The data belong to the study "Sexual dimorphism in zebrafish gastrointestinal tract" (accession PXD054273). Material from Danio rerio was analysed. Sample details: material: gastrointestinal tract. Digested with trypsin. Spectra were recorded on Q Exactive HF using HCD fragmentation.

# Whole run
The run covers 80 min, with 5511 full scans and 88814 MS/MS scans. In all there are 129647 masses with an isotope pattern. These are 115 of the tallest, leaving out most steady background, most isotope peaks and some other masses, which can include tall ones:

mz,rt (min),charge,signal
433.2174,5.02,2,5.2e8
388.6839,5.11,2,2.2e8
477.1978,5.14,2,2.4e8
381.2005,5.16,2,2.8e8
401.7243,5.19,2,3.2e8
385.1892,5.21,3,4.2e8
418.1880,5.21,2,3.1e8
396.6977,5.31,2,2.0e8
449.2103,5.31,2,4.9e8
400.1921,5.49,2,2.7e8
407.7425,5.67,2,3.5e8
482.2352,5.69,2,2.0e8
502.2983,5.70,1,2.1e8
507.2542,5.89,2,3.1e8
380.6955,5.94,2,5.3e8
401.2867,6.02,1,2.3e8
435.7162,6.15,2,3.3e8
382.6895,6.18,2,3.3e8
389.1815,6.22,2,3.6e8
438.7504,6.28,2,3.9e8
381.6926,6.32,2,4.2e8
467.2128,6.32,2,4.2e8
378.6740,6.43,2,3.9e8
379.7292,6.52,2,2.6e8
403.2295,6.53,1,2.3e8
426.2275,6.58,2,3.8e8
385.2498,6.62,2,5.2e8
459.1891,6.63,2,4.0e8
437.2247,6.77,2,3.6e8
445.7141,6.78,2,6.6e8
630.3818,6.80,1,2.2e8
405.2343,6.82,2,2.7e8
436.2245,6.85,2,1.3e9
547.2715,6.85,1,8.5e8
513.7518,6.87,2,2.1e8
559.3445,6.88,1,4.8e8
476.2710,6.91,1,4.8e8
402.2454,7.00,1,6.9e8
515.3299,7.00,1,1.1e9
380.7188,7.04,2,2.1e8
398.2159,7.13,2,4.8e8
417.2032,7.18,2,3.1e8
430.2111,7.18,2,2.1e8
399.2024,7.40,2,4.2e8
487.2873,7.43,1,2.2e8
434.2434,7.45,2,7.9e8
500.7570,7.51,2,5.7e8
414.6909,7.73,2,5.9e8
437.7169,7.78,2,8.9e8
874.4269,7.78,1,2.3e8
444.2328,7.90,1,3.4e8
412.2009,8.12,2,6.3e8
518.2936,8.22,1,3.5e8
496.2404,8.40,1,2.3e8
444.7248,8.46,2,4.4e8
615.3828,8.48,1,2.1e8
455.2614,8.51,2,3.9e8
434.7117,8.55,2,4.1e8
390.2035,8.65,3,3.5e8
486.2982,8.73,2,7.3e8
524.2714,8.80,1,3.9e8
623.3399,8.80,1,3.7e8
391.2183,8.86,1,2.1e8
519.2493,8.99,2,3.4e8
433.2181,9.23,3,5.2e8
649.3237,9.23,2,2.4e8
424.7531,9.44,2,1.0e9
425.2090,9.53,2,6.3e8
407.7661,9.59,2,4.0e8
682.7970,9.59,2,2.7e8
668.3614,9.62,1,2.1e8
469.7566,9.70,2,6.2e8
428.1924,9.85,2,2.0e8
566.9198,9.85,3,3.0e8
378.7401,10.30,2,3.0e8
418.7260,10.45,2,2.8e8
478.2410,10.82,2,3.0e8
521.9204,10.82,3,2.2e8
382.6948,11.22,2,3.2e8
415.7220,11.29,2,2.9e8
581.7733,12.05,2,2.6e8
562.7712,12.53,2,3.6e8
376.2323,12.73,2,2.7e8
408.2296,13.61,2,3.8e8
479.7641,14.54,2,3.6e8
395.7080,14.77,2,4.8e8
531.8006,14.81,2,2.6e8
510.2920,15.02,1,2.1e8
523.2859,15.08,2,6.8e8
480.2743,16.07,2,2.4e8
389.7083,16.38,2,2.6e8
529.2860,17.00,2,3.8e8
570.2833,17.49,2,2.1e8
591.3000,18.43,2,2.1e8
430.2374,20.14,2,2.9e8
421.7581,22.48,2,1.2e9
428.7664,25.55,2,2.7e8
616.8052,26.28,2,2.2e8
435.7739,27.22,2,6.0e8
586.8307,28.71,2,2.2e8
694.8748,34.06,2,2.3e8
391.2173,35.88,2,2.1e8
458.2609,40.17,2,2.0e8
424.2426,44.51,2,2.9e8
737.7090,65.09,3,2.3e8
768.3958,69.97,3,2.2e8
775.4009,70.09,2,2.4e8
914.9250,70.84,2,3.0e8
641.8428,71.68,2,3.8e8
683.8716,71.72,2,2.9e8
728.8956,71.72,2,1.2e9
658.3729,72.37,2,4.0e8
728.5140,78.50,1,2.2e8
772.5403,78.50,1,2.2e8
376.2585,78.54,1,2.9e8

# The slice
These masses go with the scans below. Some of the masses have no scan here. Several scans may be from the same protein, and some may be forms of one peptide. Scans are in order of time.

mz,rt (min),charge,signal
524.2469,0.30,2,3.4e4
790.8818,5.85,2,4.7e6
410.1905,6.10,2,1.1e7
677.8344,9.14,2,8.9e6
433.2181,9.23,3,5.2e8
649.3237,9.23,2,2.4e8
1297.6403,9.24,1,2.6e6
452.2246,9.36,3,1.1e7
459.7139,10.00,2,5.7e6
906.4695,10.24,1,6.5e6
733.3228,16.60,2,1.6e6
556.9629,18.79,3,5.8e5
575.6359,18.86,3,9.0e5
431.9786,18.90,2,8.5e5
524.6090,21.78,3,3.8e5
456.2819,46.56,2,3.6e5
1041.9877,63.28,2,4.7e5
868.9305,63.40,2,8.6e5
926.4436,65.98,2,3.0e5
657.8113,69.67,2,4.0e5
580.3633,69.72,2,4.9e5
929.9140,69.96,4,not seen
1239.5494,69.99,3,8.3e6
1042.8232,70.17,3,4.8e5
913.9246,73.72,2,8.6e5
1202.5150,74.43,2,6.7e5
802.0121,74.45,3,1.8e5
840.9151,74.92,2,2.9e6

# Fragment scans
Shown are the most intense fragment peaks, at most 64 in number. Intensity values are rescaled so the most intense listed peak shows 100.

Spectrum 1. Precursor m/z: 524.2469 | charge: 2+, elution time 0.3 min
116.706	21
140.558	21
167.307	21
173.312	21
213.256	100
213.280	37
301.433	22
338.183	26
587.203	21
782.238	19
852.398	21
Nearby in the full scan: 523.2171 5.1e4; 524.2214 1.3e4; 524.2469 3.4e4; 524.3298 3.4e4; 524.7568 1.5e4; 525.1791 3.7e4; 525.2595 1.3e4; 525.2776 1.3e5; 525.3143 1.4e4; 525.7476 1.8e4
Assigned peaks: y2 = 338.183; y6 = 852.398
Candidate peptides:
1. HGYGFFYR at M+1 (0.65)
Source protein: Peroxisomal carnitine O-octanoyltransferase (crot, A0AB32T829), if the peptide is right

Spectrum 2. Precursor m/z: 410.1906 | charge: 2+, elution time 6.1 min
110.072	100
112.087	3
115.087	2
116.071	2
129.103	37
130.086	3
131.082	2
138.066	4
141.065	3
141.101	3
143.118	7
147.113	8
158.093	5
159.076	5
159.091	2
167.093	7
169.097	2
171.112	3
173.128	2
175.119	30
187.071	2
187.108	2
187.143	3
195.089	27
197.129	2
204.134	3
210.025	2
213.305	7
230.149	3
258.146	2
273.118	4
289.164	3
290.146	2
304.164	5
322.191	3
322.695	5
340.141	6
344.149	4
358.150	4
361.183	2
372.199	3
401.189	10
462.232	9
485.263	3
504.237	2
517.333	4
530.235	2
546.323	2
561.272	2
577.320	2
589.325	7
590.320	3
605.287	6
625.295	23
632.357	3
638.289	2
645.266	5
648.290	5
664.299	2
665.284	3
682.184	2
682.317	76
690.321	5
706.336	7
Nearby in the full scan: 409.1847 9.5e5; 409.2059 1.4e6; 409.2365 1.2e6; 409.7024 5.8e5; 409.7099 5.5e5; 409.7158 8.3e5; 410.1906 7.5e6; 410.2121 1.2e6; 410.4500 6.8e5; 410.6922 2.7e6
Assigned peaks: y1 = 175.119; y2 = 290.146; y3 = 361.183; y4 = 462.232; y5 = 625.295; y6 = 682.317; b2 = 195.089; b3 = 358.150; b5 = 530.235; b6 = 645.266; y1-17 = 158.093; y2-17 = 273.118; y6-18 = 664.299; y6-17 = 665.284; b3-18 = 340.141; a2 = 167.093; prec-18^2 = 401.189; internal AD-28 = 159.076; internal AD = 187.071; immonium H = 110.072; immonium R-17 = 112.087
Candidate peptides:
1. HGYTADR (0.99)
Source protein: Sucrase-isomaltase, intestinal (si, A0AC58HWA7)

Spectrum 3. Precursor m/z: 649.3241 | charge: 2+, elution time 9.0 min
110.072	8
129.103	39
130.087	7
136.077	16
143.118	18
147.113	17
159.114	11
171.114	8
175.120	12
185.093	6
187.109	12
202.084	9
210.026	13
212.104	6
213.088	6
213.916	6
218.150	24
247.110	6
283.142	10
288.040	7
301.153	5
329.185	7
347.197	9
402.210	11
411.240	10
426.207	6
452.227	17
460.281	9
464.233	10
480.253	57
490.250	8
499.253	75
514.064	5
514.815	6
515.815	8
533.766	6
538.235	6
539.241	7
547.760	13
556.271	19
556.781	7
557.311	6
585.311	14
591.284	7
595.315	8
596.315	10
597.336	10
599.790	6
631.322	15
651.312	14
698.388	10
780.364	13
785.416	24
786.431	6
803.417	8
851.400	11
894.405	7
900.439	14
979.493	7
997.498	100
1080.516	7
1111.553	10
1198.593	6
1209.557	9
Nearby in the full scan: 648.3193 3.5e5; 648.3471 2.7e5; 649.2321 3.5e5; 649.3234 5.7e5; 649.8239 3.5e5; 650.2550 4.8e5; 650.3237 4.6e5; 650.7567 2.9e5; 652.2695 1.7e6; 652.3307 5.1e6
Assigned peaks: y1 = 147.113; y2 = 218.150; y3 = 347.197; y4 = 460.281; y5 = 597.336; y6 = 698.388; y7 = 785.416; y8 = 900.439; y9 = 997.498; y9^2 = 499.253; y10 = 1111.553; y10^2 = 556.271; y11 = 1198.593; y11^2 = 599.790; b2 = 187.109; b3 = 301.153; b10 = 1080.516; y1-18 = 129.103; y1-17 = 130.087; y3-18 = 329.185; y9-18 = 979.493; y9-18^2 = 490.250; y10-17^2 = 547.760; y11-17^2 = 591.284; b3-18 = 283.142; a2 = 159.114; internal PD-28 = 185.093; internal SN = 202.084; internal NP = 212.104; internal PD = 213.088; internal PDSTHI = 651.312; immonium H = 110.072
Candidate peptides:
1. VSNPDSTHIEAK (0.99)
Source protein: Sucrase-isomaltase, intestinal (si, A0AC58HWA7)

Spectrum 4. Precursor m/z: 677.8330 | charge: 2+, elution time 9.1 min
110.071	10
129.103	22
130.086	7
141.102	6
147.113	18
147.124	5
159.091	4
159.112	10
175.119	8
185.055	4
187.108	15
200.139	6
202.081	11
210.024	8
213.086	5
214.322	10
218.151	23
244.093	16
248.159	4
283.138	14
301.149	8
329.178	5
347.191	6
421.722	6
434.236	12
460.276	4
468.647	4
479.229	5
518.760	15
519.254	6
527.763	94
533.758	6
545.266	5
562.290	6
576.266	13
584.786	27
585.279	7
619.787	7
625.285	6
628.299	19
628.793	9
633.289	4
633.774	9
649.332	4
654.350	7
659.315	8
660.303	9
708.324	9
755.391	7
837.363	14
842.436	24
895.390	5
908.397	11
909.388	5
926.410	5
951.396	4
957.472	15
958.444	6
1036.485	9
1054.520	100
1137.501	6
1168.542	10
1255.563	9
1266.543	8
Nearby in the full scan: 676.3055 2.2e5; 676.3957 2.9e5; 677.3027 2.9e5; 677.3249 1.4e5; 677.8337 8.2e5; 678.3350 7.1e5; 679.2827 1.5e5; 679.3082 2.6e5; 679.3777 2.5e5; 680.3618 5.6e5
Compared with scan 3, the neutral mass is about 57.02 Da heavier. Shared peaks include that scan's b2, b3, y1, y2, y3 and y4. Shifted by that mass: scan 3's y5 to 654.350, y6 to 755.391, y7 to 842.436, y8 to 957.472, y9 to 1054.520.
Assigned peaks: y1 = 147.113; y2 = 218.151; y3 = 347.191; y4 = 460.276; y5 = 654.350; y6 = 755.391; y7 = 842.436; y7^2 = 421.722; y8 = 957.472; y8^2 = 479.229; y9 = 1054.520; y9^2 = 527.763; y10 = 1168.542; y10^2 = 584.786; y11^2 = 628.299; b2 = 187.108; b3 = 301.149; b8 = 895.390; b10 = 1137.501; y1-18 = 129.103; y1-17 = 130.086; y2-18 = 200.139; y3-18 = 329.178; y9-18^2 = 518.760; y9-17^2 = 519.254; y10-17^2 = 576.266; y11-17^2 = 619.787; b3-18 = 283.138; a2 = 159.112; internal SN = 202.081; internal PD = 213.086; immonium H = 110.071
Candidate peptides:
1. VSNPDSTH[+57.0215]IEAK (0.90)
Source protein: Sucrase-isomaltase, intestinal (si, A0AC58HWA7)

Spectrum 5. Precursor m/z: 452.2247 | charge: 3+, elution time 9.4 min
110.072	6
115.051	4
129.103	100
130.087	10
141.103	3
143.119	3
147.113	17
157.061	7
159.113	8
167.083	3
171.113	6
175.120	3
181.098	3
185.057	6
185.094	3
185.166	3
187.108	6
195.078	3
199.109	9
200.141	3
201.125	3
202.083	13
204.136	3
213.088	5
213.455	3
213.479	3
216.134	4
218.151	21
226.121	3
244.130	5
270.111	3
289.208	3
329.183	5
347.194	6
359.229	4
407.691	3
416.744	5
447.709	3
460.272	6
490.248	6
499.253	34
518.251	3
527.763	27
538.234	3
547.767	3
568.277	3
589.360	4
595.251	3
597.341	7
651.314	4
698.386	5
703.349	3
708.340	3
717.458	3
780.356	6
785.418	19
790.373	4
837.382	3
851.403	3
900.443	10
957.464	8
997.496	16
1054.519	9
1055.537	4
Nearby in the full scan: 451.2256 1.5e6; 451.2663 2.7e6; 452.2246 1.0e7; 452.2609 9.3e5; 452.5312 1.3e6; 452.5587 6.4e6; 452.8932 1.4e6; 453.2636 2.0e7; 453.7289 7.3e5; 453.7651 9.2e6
The same neutral mass as scan 4, in a different charge state and at about the same time. A modification may sit on another residue here, which would move the fragments between the two sites. Recurring here: that scan's y1, y2 and y3.
Assigned peaks: y1 = 147.113; y2 = 218.151; y3 = 347.194; y5 = 597.341; y6 = 698.386; y7 = 785.418; y8 = 900.443; y9 = 997.496; y9^2 = 499.253; b2 = 244.130; y1-17 = 130.087; y2-18 = 200.141; y2-17 = 201.125; y3-18 = 329.183; y9-18^2 = 490.248; b2-18 = 226.121; a1 = 129.103; a2 = 216.134; internal PD-28 = 185.094; internal SN = 202.083; internal PD = 213.088; internal PDSTHI = 651.314; immonium H = 110.072
Candidate peptides:
1. [+57.0215]-VSNPDSTHIEAK (0.65)
2. VSNPD[+57.0215]STHIEAK (0.05)
The peaks do not settle the modification site.
Source protein: Sucrase-isomaltase, intestinal (si, A0AC58HWA7), if the peptide is right

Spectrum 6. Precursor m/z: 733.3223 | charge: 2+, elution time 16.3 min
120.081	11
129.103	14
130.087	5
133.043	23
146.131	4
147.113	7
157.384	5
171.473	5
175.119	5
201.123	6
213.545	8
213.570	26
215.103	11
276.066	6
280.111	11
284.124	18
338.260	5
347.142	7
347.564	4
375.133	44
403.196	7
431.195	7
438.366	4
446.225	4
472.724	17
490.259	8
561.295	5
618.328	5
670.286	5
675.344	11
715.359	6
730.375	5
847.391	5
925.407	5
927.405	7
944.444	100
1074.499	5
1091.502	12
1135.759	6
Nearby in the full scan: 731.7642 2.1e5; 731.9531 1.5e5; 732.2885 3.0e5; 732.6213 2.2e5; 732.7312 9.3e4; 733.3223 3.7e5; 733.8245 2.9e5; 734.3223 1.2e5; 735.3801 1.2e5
Assigned peaks: y1 = 147.113; y4 = 490.259; y5 = 561.295; y6 = 618.328; y7 = 675.344; y8 = 847.391; y9 = 944.444; y9^2 = 472.724; y10 = 1091.502; b2 = 215.103; b3 = 375.133; y1-18 = 129.103; y1-17 = 130.087; y9-17 = 927.405; y10-17 = 1074.499; a3 = 347.142; internal DC[+57.0215] = 276.066; immonium F = 120.081; immonium C(cam) = 133.043
Candidate peptides:
1. VDC[+57.0215]FPD[+57.0215]GGASQQK (0.90)
Source protein: Sucrase-isomaltase, intestinal (si, A0AC58HWA7)

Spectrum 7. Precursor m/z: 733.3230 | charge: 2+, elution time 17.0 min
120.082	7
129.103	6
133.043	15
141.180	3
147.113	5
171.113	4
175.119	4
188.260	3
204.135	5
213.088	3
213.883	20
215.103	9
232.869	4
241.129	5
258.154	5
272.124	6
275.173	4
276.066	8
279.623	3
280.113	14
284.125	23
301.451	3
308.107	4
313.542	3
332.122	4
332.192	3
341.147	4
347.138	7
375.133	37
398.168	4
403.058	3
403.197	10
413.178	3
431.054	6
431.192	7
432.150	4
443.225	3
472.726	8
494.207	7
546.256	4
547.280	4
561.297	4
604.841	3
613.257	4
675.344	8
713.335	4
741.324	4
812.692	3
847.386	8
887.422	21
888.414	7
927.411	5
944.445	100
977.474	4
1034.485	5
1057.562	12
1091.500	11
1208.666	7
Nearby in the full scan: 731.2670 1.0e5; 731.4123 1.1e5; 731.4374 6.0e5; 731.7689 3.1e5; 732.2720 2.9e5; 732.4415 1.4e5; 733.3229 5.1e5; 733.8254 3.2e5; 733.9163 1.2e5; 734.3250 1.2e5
The same precursor as scan 6. Shared peaks include that scan's b3, y1, y5, y7, y8, y9, y9^2 and y10.
Assigned peaks: y1 = 147.113; y2 = 275.173; y5 = 561.297; y7 = 675.344; y8 = 847.386; y9 = 944.445; y9^2 = 472.726; y10 = 1091.500; y10^2 = 546.256; b2 = 215.103; b3 = 375.133; y1-18 = 129.103; y9-17 = 927.411; a3 = 347.138; internal DC[+57.0215] = 276.066; internal C[+57.0215]F-28 = 280.113; internal C[+57.0215]F = 308.107; immonium F = 120.082; immonium C(cam) = 133.043
Candidate peptides:
1. VDC[+57.0215]FPD[+57.0215]GGASQQK (0.65)
Source protein: Sucrase-isomaltase, intestinal (si, A0AC58HWA7), if the peptide is right

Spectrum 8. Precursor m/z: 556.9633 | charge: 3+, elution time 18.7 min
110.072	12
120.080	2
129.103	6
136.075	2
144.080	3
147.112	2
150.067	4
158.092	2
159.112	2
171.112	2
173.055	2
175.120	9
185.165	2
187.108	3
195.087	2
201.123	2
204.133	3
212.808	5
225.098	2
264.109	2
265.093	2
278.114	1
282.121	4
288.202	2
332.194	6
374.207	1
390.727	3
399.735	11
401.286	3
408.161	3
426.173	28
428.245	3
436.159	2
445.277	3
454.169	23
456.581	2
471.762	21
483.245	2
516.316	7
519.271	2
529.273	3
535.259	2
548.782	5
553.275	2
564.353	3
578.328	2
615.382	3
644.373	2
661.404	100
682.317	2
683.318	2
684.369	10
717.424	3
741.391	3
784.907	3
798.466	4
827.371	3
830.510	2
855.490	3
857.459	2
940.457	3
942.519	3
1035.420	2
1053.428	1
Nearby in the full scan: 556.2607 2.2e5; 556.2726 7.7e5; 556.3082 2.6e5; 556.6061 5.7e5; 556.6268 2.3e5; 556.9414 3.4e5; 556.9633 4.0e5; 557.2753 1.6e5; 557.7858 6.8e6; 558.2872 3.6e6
Assigned peaks: y1 = 175.120; y6 = 717.424; y7 = 830.510; y10^2 = 578.328; y12^2 = 684.369; y12^3 = 456.581; y13^2 = 741.391; y14^2 = 784.907; b2 = 187.108; y1-17 = 158.092; a2 = 159.112; immonium H = 110.072
Candidate peptides:
1. VSNPDSTHIEAKLTR at M+1 (0.90)
Source protein: Sucrase-isomaltase, intestinal (si, A0AC58HWA7)

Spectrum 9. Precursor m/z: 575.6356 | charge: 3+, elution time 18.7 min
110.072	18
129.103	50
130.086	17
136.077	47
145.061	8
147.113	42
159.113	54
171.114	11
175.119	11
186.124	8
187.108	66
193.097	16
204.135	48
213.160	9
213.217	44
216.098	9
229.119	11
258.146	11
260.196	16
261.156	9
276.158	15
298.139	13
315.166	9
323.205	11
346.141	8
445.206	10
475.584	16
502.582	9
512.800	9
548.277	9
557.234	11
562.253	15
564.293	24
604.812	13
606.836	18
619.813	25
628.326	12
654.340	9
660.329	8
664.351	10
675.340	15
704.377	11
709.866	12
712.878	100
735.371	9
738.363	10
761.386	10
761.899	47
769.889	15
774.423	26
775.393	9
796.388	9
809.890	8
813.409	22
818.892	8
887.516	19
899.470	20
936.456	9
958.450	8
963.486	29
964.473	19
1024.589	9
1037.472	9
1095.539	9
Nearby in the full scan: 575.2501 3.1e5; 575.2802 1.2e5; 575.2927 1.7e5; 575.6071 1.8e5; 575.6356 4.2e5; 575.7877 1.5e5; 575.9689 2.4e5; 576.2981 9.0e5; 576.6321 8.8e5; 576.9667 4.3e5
Relative to scan 4, this peptide measures about 370.23 Da heavier. Recurring here: scan 4's b2. Moved by the same mass, divided by the ion's charge: that scan's y5 to 1024.589 (y8 here), y7^2 to 606.836 (y10^2 here), y8^2 to 664.351 (y11^2 here), y9^2 to 712.878 (y12^2 here), y10^2 to 769.889 (y13^2 here).
Assigned peaks: y1 = 175.119; y5^2 = 323.205; y7 = 887.516; y8 = 1024.589; y8^2 = 512.800; y10^2 = 606.836; y11^2 = 664.351; y12^2 = 712.878; y12^3 = 475.584; y13^2 = 769.889; y14^2 = 813.409; b2 = 187.108; y3-18^2 = 186.124; y12-17^2 = 704.377; y13-17^2 = 761.386; a2 = 159.113; immonium H = 110.072
Candidate peptides:
1. VSNPDSTHIEAK[+57.0215]LTR (0.60)
2. VSNPDSTHIE[+57.0215]AKLTR (0.10)
The peaks do not settle the modification site.
Source protein: Sucrase-isomaltase, intestinal (si, A0AC58HWA7), if the peptide is right

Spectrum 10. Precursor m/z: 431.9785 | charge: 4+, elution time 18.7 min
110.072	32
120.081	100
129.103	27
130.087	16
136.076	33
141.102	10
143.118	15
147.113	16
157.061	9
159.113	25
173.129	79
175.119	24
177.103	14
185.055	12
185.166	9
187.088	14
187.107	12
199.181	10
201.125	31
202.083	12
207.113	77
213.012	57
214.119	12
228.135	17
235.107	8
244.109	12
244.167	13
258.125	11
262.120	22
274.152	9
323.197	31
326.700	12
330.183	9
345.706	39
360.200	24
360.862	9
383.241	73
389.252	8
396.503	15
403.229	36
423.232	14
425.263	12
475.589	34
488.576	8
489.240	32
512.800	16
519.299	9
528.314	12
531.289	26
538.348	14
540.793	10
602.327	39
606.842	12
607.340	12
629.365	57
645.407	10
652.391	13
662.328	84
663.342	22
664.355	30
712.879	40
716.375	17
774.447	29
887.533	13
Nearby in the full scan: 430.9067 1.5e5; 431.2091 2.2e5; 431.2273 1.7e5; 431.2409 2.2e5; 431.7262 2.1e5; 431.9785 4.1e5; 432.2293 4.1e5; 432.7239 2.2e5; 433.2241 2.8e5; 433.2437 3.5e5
Compared with scan 4, this peptide measures about 370.23 Da heavier. Shared peaks include that scan's b2. Shifted by that mass, divided by the ion's charge: that scan's y7^2 to 606.842 (y10^2 here), y8^2 to 664.355 (y11^2 here), y9^2 to 712.879 (y12^2 here).
Assigned peaks: y1 = 175.119; y3 = 389.252; y5 = 645.407; y6 = 774.447; y7 = 887.533; y8^2 = 512.800; y10^2 = 606.842; y11^2 = 664.355; y12^2 = 712.879; y12^3 = 475.589; b2 = 187.107; a2 = 159.113; immonium H = 110.072; y10^2+i = 607.340
Candidate peptides:
1. VSNPDSTHIEAK[+57.0215]LTR (0.70)
Source protein: Sucrase-isomaltase, intestinal (si, A0AC58HWA7), if the peptide is right

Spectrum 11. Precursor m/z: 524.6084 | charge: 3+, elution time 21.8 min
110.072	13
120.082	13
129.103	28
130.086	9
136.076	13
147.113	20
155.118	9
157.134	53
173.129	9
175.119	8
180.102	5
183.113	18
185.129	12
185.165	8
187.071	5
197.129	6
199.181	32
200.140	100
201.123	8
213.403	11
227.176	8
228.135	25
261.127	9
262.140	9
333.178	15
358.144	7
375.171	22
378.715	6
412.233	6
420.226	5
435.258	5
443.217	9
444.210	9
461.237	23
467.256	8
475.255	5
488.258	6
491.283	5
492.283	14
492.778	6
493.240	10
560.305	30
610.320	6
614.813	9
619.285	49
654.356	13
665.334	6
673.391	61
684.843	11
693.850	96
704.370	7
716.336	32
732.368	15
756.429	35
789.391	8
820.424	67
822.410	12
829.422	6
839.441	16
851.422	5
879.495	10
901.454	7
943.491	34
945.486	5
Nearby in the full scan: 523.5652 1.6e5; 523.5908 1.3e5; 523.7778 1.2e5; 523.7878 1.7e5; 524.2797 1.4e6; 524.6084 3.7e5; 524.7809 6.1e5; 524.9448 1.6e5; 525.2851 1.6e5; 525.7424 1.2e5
Assigned peaks: y1 = 147.113; y3 = 412.233; y5 = 654.356; y7 = 839.441; y7^2 = 420.226; b5 = 619.285; b6 = 732.368; b7 = 789.391; y1-18 = 129.103; y1-17 = 130.086; y7-17 = 822.410; a6 = 704.370; immonium H = 110.072; immonium F = 120.082
Candidate peptides:
1. RFEEGIGQELHQK at M+1 (0.90)
Source protein: Peroxisomal carnitine O-octanoyltransferase (crot, A0AB32T829)

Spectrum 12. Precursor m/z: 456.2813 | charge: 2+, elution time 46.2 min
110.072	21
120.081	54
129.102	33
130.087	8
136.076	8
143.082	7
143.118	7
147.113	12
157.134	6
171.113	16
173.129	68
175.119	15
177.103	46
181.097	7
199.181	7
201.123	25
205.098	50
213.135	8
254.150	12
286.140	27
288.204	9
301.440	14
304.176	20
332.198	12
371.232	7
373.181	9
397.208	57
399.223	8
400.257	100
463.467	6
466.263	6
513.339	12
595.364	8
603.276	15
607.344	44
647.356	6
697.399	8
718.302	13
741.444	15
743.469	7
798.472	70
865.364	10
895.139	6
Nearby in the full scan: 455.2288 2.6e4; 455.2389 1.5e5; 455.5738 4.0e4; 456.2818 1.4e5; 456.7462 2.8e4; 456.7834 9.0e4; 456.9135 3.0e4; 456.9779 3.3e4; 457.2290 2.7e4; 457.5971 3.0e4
Assigned peaks: y1 = 147.113; y4 = 400.257; y5 = 513.339; y7 = 741.444; y7^2 = 371.232; y8 = 798.472; b2 = 171.113; b3 = 286.140; b4 = 399.223; y1-18 = 129.102; y1-17 = 130.087; a2 = 143.118; internal PGV = 254.150
Candidate peptides:
1. IGDLIPGVK (0.99)
Source protein: Monocarboxylate transporter 8 (slc16a2, G8XYX6)

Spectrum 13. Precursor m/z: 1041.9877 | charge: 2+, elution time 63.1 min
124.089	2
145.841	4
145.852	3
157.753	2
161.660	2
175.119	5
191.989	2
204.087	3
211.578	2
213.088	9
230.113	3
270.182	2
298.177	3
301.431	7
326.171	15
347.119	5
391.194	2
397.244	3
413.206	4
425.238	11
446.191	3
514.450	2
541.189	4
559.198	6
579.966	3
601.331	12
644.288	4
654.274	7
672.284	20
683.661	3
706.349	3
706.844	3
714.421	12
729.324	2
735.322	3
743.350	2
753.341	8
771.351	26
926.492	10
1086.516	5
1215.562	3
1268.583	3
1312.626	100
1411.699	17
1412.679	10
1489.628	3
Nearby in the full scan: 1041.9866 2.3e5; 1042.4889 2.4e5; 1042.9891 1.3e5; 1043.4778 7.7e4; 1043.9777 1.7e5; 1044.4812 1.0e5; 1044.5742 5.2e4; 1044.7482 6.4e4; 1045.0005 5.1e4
Assigned peaks: y1 = 175.119; y3 = 391.194; y5 = 601.331; y6 = 714.421; y8 = 926.492; y9 = 1086.516; y10 = 1215.562; y11 = 1312.626; y12 = 1411.699; y12^2 = 706.349; b4 = 347.119; b6 = 559.198; b7 = 672.284; b8 = 771.351; b6-18 = 541.189; b7-18 = 654.274; b8-18 = 753.341; a7 = 644.288; internal DP = 213.088; internal PDI = 326.171; internal PDIV = 425.238; y12^2+i = 706.844
Candidate peptides:
1. SGSDPDIVPEC[+57.0215]PDIPLTDR (0.99)
Source protein: Sucrase-isomaltase, intestinal (si, A0AC58HWA7)

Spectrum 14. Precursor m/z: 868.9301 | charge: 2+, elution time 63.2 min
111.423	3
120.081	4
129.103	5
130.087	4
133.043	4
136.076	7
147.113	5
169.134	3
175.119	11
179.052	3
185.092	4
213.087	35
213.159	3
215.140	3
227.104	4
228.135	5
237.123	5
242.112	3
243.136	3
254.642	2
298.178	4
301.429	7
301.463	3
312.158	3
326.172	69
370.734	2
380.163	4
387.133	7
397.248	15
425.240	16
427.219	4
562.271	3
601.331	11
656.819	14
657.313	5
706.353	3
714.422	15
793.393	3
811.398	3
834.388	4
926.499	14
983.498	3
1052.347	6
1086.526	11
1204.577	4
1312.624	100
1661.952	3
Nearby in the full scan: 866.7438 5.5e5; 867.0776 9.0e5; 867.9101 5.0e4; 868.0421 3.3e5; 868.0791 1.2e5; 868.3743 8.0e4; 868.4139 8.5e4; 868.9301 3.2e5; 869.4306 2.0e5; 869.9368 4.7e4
Relative to scan 13, the neutral mass is about 346.12 Da lighter. Shared peaks include scan 13's y1, y5, y6, y8, y9, y11 and y12^2. Shifted by that mass: scan 13's b6 to 213.087 (b2 here), b7 to 326.172 (b3 here), b8 to 425.240 (b4 here).
Assigned peaks: y1 = 175.119; y5 = 601.331; y6 = 714.422; y8 = 926.499; y9 = 1086.526; y11 = 1312.624; y11^2 = 656.819; y12^2 = 706.353; b2 = 213.087; b3 = 326.172; b4 = 425.240; y14-18^2 = 811.398; a2 = 185.092; a3 = 298.178; a4 = 397.248; internal IV = 213.159; internal LT = 215.140; internal PE = 227.104; internal PEC[+57.0215] = 387.133; internal PLTD = 427.219; immonium C(cam) = 133.043
Candidate peptides:
1. PDIVPEC[+57.0215]PDIPLTDR (0.99)
Source protein: Sucrase-isomaltase, intestinal (si, A0AC58HWA7)

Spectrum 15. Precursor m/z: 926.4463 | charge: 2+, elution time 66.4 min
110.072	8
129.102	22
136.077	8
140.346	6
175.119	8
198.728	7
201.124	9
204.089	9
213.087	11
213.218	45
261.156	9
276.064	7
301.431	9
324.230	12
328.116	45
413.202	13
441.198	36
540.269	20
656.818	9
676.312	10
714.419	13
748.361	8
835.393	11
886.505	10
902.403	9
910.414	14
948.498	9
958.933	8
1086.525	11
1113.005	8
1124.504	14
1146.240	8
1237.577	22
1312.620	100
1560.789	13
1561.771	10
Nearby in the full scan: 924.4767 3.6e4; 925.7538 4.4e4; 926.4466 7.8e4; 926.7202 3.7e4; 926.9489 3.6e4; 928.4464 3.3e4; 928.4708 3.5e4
Against scan 14, the neutral mass is about 115.03 Da heavier. The peaks in common include that scan's y1, y6, y9, y11 and y11^2. Shifted by that mass: that scan's b2 to 328.116 (b3 here), b3 to 441.198 (b4 here), b4 to 540.269 (b5 here).
Assigned peaks: y1 = 175.119; y6 = 714.419; y9 = 1086.525; y11 = 1312.620; y11^2 = 656.818; b2 = 213.087; b3 = 328.116; b4 = 441.198; b5 = 540.269; b7-18 = 748.361; a4 = 413.202; internal IPL = 324.230
Candidate peptides:
1. DPDIVPEC[+57.0215]PDIPLTDR (0.90)
Source protein: Sucrase-isomaltase, intestinal (si, A0AC58HWA7)

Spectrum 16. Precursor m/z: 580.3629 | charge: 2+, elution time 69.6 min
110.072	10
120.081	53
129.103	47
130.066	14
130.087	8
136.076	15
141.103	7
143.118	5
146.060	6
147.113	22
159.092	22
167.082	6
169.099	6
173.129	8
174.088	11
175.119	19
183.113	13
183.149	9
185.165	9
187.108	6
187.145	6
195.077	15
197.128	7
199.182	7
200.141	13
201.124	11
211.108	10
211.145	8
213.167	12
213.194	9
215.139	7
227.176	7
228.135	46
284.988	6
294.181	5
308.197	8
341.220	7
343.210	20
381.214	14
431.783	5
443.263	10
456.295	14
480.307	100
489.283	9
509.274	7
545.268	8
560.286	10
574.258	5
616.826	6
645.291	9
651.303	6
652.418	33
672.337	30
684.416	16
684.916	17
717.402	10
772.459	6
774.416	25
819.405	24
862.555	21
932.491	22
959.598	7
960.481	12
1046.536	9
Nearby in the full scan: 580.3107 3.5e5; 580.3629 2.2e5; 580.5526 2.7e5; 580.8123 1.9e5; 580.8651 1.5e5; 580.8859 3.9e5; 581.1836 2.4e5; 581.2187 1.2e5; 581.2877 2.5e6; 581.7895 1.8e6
Assigned peaks: y1 = 175.119; y4 = 456.295; y6 = 652.418; y8 = 862.555; y8^2 = 431.783; y9 = 959.598; y9^2 = 480.307; b2 = 201.124; b2-18 = 183.113; a2 = 173.129; internal LPP = 308.197
Candidate peptides:
1. SLPPLPVPALR (0.99)
Source protein: Peroxisomal carnitine O-octanoyltransferase (crot, A0AB32T829)
Looks chimeric with: LNLFYQSFK (2+), giving y1 = 147.113; b2 = 228.135; y2 = 294.181; b3 = 341.220; y3 = 381.214; y4 = 509.274; y5 = 672.337; y6 = 819.405; y7 = 932.491; y8 = 1046.536

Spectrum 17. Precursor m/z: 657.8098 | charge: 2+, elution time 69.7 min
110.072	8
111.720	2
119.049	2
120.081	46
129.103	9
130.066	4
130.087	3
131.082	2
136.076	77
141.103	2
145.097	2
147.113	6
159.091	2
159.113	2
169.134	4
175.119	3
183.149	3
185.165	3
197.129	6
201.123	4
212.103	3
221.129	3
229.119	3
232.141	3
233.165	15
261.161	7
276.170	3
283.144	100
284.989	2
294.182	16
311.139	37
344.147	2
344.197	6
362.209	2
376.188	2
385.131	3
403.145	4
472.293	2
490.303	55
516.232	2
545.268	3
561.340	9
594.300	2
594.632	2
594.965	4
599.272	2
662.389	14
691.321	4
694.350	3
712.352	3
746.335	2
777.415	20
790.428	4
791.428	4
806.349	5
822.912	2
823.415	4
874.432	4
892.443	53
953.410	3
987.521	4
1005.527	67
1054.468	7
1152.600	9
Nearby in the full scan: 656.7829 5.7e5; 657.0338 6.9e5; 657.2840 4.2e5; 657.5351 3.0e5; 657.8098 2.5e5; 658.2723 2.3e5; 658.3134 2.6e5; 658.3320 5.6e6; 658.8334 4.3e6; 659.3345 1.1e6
Assigned peaks: y1 = 175.119; y2 = 232.141; y6 = 691.321; y7 = 806.349; y8 = 953.410; y9 = 1054.468; b2 = 261.161; b3 = 362.209; b3-18 = 344.197; a2 = 233.165; immonium F = 120.081
Candidate peptides:
1. IFTFDALC[+57.0215]DGR (0.99)
Source protein: Peroxisomal carnitine O-octanoyltransferase (crot, A0AB32T829)

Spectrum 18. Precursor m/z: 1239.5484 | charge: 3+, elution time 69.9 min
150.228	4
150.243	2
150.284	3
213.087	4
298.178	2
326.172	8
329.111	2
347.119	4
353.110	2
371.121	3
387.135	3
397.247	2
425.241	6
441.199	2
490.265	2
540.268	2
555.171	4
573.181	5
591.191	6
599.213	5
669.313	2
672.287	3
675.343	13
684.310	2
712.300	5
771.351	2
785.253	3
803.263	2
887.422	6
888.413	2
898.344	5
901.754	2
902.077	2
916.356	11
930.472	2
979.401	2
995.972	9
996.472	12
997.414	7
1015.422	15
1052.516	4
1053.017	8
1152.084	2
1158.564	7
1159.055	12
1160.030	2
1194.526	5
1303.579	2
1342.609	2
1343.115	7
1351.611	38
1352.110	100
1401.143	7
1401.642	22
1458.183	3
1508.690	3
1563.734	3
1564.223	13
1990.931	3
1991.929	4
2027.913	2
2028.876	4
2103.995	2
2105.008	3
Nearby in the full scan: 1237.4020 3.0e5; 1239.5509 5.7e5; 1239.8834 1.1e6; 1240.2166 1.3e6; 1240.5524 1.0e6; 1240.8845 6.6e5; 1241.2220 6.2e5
Assigned peaks: y4 = 490.265; y7 = 675.343; y9 = 887.422; y11 = 1194.526; y18 = 1990.931; y18^2 = 995.972; y19 = 2103.995; y19^2 = 1052.516; y21^2 = 1158.564; y24^2 = 1351.611; y25^2 = 1401.143; y28^2 = 1563.734; b6 = 591.191; b8 = 803.263; b9 = 916.356; b10 = 1015.422; y24-18^2 = 1342.609; y24-17^2 = 1343.115; b4-18 = 371.121; b6-18 = 573.181; b8-18 = 785.253; b9-18 = 898.344; b10-18 = 997.414; internal PDI = 326.172; internal DSGS = 347.119; internal PEC[+57.0215] = 387.135; internal PDIV = 425.241; internal DPDI = 441.199; internal PEC[+57.0215]PD = 599.213; internal PEC[+57.0215]PDI = 712.300; y18^2+i = 996.472; y19^2+i = 1053.017; y24^2+i = 1352.110; y25^2+i = 1401.642; y18+i = 1991.929; y19+i = 2105.008
Candidate peptides:
1. EDSGSDPDIVPEC[+57.0215]PDIPLTDRVDC[+57.0215]FPDGGASQQK (0.90)
Source protein: Sucrase-isomaltase, intestinal (si, A0AC58HWA7)

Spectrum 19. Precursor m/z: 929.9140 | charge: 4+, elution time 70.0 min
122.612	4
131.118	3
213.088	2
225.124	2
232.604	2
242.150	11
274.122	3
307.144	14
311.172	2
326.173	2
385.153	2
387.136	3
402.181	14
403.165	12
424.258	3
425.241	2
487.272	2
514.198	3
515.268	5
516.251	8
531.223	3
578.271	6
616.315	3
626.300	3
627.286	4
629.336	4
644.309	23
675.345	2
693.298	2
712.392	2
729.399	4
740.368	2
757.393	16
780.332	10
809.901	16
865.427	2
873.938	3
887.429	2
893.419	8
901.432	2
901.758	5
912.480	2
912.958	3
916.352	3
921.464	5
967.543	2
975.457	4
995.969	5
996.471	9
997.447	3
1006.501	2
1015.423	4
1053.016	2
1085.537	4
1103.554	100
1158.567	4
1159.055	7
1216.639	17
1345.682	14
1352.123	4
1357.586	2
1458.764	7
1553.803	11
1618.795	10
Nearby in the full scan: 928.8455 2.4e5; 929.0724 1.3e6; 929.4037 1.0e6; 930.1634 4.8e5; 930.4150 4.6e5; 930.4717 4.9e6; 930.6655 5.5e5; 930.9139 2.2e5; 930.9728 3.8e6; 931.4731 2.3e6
The same neutral mass as scan 18, in a different charge state and at about the same time. Recurring here: that scan's b9, b10, y7, y9, y18^2 and y21^2.
Assigned peaks: y7 = 675.345; y9 = 887.429; y18^2 = 995.969; y21^2 = 1158.567; b9 = 916.352; b10 = 1015.423; y18^2+i = 996.471
Candidate peptides:
1. EDSGSDPDIVPEC[+57.0215]PDIPLTDRVDC[+57.0215]FPDGGASQQK (0.60)
Source protein: Sucrase-isomaltase, intestinal (si, A0AC58HWA7), if the peptide is right
Looks chimeric with: LQC[+57.0215]LEIPILSDRDC[+57.0215]K (2+), giving b2 = 242.150; y2 = 307.144; b3 = 402.181; b4 = 515.268; y4 = 578.271; b5 = 644.309; y5 = 693.298; b6 = 757.393; y6 = 780.332; y7 = 893.419; y8 = 1006.501; y9 = 1103.554; y10 = 1216.639; y11 = 1345.682; y12 = 1458.764; b13 = 1553.803; y13 = 1618.795

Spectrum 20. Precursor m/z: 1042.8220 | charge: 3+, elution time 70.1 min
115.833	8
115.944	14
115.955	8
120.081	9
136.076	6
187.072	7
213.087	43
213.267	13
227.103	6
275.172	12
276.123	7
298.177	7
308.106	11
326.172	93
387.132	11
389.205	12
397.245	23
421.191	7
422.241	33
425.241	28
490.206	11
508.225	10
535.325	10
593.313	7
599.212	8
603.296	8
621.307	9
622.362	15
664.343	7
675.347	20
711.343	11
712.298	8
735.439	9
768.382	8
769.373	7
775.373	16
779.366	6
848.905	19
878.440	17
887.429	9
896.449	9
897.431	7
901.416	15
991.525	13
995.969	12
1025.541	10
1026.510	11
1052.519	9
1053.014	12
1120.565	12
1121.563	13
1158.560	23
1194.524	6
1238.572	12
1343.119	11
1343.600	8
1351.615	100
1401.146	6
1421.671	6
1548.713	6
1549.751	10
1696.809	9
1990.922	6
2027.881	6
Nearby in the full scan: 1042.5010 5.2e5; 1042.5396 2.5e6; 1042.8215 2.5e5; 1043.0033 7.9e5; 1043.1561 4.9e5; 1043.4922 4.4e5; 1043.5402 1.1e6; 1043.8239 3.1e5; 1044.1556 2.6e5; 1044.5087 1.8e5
Compared with scan 18, the neutral mass is about 590.18 Da lighter. Shared peaks include that scan's y9, y11, y18, y18^2, y19^2, y21^2, y24^2 and y25^2. Moved by the same mass: scan 18's b8 to 213.087 (b2 here), b9 to 326.172 (b3 here), b10 to 425.241 (b4 here).
Assigned peaks: y2 = 275.172; y7 = 675.347; y9 = 887.429; y11 = 1194.524; y18 = 1990.922; y18^2 = 995.969; y19^2 = 1052.519; y21^2 = 1158.560; y22^2 = 1238.572; y24^2 = 1351.615; y25^2 = 1401.146; b2 = 213.087; b3 = 326.172; b4 = 425.241; y24-17^2 = 1343.119; a3 = 298.177; a4 = 397.245; internal PE = 227.103; internal C[+57.0215]F = 308.106; internal PEC[+57.0215] = 387.132; internal PEC[+57.0215]PD = 599.212; internal PEC[+57.0215]PDI = 712.298; immonium F = 120.081; y19^2+i = 1053.014
Candidate peptides:
1. PDIVPEC[+57.0215]PDIPLTDRVDC[+57.0215]FPDGGASQQK (0.90)
Source protein: Sucrase-isomaltase, intestinal (si, A0AC58HWA7)

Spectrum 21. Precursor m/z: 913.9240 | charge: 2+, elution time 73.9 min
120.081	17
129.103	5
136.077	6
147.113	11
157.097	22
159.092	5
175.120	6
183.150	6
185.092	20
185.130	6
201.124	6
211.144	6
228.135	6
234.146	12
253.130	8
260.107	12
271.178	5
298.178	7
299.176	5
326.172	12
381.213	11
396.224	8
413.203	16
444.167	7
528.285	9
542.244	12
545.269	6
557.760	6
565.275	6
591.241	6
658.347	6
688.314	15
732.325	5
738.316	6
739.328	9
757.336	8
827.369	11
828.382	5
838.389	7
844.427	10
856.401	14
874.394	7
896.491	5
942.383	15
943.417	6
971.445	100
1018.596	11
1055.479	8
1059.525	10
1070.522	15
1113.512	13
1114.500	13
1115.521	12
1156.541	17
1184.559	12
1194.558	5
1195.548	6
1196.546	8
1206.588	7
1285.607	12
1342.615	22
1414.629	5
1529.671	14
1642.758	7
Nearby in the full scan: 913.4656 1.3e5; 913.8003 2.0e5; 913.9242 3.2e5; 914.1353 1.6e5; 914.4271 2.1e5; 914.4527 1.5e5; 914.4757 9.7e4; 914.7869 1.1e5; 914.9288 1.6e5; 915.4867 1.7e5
Assigned peaks: y1 = 147.113; y2 = 234.146; y3 = 381.213; y4 = 528.285; y5 = 688.314; y6 = 874.394; y7 = 971.445; y8 = 1070.522; y9 = 1184.559; y10 = 1285.607; y11 = 1414.629; y12 = 1529.671; y13 = 1642.758; b2 = 185.092; b3 = 298.178; b4 = 413.203; b5 = 542.244; b7 = 757.336; b8 = 856.401; y1-18 = 129.103; b7-18 = 739.328; b8-18 = 838.389; a2 = 157.097; internal PL-28 = 183.150; internal PL = 211.144; internal PLD = 326.172; internal PWC[+57.0215] = 444.167; internal PWC[+57.0215]F = 591.241; immonium F = 120.081; immonium W = 159.092
Candidate peptides:
1. SPLDETNVPWC[+57.0215]FFSK (0.99)
Source protein: Sucrase-isomaltase, intestinal (si, A0AC58HWA7)

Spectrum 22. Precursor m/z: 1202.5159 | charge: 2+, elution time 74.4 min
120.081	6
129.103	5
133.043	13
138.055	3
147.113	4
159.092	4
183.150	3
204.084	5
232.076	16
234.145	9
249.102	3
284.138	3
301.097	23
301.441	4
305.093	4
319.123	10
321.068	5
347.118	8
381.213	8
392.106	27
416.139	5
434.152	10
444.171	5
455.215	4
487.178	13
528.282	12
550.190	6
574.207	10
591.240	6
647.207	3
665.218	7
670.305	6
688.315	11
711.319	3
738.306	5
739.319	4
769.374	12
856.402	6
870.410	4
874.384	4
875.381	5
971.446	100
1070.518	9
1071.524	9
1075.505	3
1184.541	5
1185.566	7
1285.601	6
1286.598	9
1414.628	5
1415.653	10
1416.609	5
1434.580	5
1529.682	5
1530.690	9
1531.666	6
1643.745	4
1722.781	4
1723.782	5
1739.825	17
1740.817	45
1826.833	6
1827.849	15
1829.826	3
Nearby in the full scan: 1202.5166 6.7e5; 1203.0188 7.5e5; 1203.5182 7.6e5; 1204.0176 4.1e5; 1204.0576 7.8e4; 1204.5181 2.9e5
Compared with scan 21, the neutral mass is about 577.18 Da heavier. Shared peaks include scan 21's y5, y6, y7, y8, y9, y10, y11 and y12.
Assigned peaks: y1 = 147.113; y2 = 234.145; y3 = 381.213; y4 = 528.282; y5 = 688.315; y6 = 874.384; y7 = 971.446; y8 = 1070.518; y9 = 1184.541; y10 = 1285.601; y11 = 1414.628; y12 = 1529.682; y14 = 1739.825; y14^2 = 870.410; y15 = 1826.833; b2 = 232.076; b3 = 392.106; b5 = 665.218; y1-18 = 129.103; y5-18 = 670.305; y14-17 = 1722.781; b5-18 = 647.207; internal PW = 284.138; internal C[+57.0215]W-28 = 319.123; internal C[+57.0215]C[+57.0215] = 321.068; internal C[+57.0215]W = 347.118; internal C[+57.0215]WS-18 = 416.139; internal C[+57.0215]WS = 434.152; internal PWC[+57.0215] = 444.171; internal PLDE = 455.215; internal PWC[+57.0215]F = 591.240; internal PWC[+57.0215]FF = 738.306; immonium F = 120.081; immonium C(cam) = 133.043; immonium W = 159.092; y6+i = 875.381; y8+i = 1071.524; y10+i = 1286.598; y12+i = 1530.690; y14-17+i = 1723.782
Candidate peptides:
1. AC[+57.0215]C[+57.0215]WSPLDETNVPWC[+57.0215]FFSK (0.99)
Source protein: Sucrase-isomaltase, intestinal (si, A0AC58HWA7)

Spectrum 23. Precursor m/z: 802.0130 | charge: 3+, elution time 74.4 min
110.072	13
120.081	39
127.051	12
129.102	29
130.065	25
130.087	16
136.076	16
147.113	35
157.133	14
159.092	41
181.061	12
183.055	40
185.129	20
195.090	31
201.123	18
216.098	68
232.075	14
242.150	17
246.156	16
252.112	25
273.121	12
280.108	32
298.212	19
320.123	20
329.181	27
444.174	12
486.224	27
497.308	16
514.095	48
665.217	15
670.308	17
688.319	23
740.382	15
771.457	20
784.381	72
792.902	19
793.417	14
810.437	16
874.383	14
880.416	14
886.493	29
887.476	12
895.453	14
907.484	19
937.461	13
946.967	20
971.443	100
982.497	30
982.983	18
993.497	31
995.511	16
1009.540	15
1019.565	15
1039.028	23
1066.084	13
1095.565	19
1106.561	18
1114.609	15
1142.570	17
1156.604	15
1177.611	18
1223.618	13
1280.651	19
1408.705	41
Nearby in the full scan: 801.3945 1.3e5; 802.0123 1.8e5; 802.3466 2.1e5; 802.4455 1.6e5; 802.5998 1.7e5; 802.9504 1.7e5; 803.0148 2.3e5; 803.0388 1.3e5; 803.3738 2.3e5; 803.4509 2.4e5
Same neutral mass as scan 22, at another charge and at about the same time. Shared peaks include scan 22's b2, b5, y1, y5, y6 and y7.
Assigned peaks: y1 = 147.113; y5 = 688.319; y6 = 874.383; y7 = 971.443; y7^2 = 486.224; b2 = 232.075; b5 = 665.217; y1-18 = 129.102; y1-17 = 130.087; y5-18 = 670.308; immonium F = 120.081; immonium W = 159.092
Candidate peptides:
1. AC[+57.0215]C[+57.0215]WSPLDETNVPWC[+57.0215]FFSK (0.90)
Source protein: Sucrase-isomaltase, intestinal (si, A0AC58HWA7)

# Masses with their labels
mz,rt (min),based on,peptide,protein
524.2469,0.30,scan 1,HGYGFFYR at M+1 (uncertain),"crot, if the peptide is right"
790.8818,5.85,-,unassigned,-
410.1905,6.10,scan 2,HGYTADR,"Sucrase-isomaltase, intestinal (A0AC58HWA7)"
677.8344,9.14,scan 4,VSNPDSTH[+57.0215]IEAK,"Sucrase-isomaltase, intestinal (A0AC58HWA7)"
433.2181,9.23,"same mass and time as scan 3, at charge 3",VSNPDSTHIEAK,"Sucrase-isomaltase, intestinal (A0AC58HWA7)"
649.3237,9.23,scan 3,VSNPDSTHIEAK,"Sucrase-isomaltase, intestinal (A0AC58HWA7)"
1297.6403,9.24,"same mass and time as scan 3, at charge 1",VSNPDSTHIEAK,"Sucrase-isomaltase, intestinal (A0AC58HWA7)"
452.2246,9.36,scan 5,[+57.0215]-VSNPDSTHIEAK (uncertain),"Sucrase-isomaltase, intestinal (A0AC58HWA7), if the peptide is right"
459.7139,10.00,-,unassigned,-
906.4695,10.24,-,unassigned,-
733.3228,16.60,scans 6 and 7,VDC[+57.0215]FPD[+57.0215]GGASQQK,"Sucrase-isomaltase, intestinal (A0AC58HWA7)"
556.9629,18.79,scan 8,VSNPDSTHIEAKLTR at M+1,"Sucrase-isomaltase, intestinal (A0AC58HWA7)"
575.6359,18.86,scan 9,VSNPDSTHIEAK[+57.0215]LTR (uncertain),"Sucrase-isomaltase, intestinal (A0AC58HWA7), if the peptide is right"
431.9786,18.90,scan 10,VSNPDSTHIEAK[+57.0215]LTR (uncertain),"Sucrase-isomaltase, intestinal (A0AC58HWA7), if the peptide is right"
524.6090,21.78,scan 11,RFEEGIGQELHQK at M+1,crot
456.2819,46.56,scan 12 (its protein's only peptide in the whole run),IGDLIPGVK,slc16a2 (rests on one peptide)
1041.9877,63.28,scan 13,SGSDPDIVPEC[+57.0215]PDIPLTDR,"Sucrase-isomaltase, intestinal (A0AC58HWA7)"
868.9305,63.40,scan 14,PDIVPEC[+57.0215]PDIPLTDR,"Sucrase-isomaltase, intestinal (A0AC58HWA7)"
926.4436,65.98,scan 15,DPDIVPEC[+57.0215]PDIPLTDR,"Sucrase-isomaltase, intestinal (A0AC58HWA7)"
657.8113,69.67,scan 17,IFTFDALC[+57.0215]DGR,crot
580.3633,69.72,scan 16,SLPPLPVPALR,crot
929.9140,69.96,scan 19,EDSGSDPDIVPEC[+57.0215]PDIPLTDRVDC[+57.0215]FPDGGASQQK (uncertain),"Sucrase-isomaltase, intestinal (A0AC58HWA7), if the peptide is right"
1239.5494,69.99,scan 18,EDSGSDPDIVPEC[+57.0215]PDIPLTDRVDC[+57.0215]FPDGGASQQK,"Sucrase-isomaltase, intestinal (A0AC58HWA7)"
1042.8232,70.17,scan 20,PDIVPEC[+57.0215]PDIPLTDRVDC[+57.0215]FPDGGASQQK,"Sucrase-isomaltase, intestinal (A0AC58HWA7)"
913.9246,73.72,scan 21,SPLDETNVPWC[+57.0215]FFSK,"Sucrase-isomaltase, intestinal (A0AC58HWA7)"
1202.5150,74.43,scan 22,AC[+57.0215]C[+57.0215]WSPLDETNVPWC[+57.0215]FFSK,"Sucrase-isomaltase, intestinal (A0AC58HWA7)"
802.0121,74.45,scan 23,AC[+57.0215]C[+57.0215]WSPLDETNVPWC[+57.0215]FFSK,"Sucrase-isomaltase, intestinal (A0AC58HWA7)"
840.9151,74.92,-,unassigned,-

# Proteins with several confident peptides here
- Scans 2, 3, 4, 6, 8, 13, 14, 15, 18, 20, 21, 22 and 23: 11 peptides of Sucrase-isomaltase, intestinal (si, A0AC58HWA7). These scans cover residues 41-74, 79-97 and 99-120 of its 1809 residues. Scans 5, 7, 9, 10 and 19 may belong here too.
- Scans 11, 16 and 17: 3 peptides of Peroxisomal carnitine O-octanoyltransferase (crot, A0AB32T829). These scans cover residues 19-29, 57-69 and 200-210 of its 612 residues. Scan 1 may belong here too.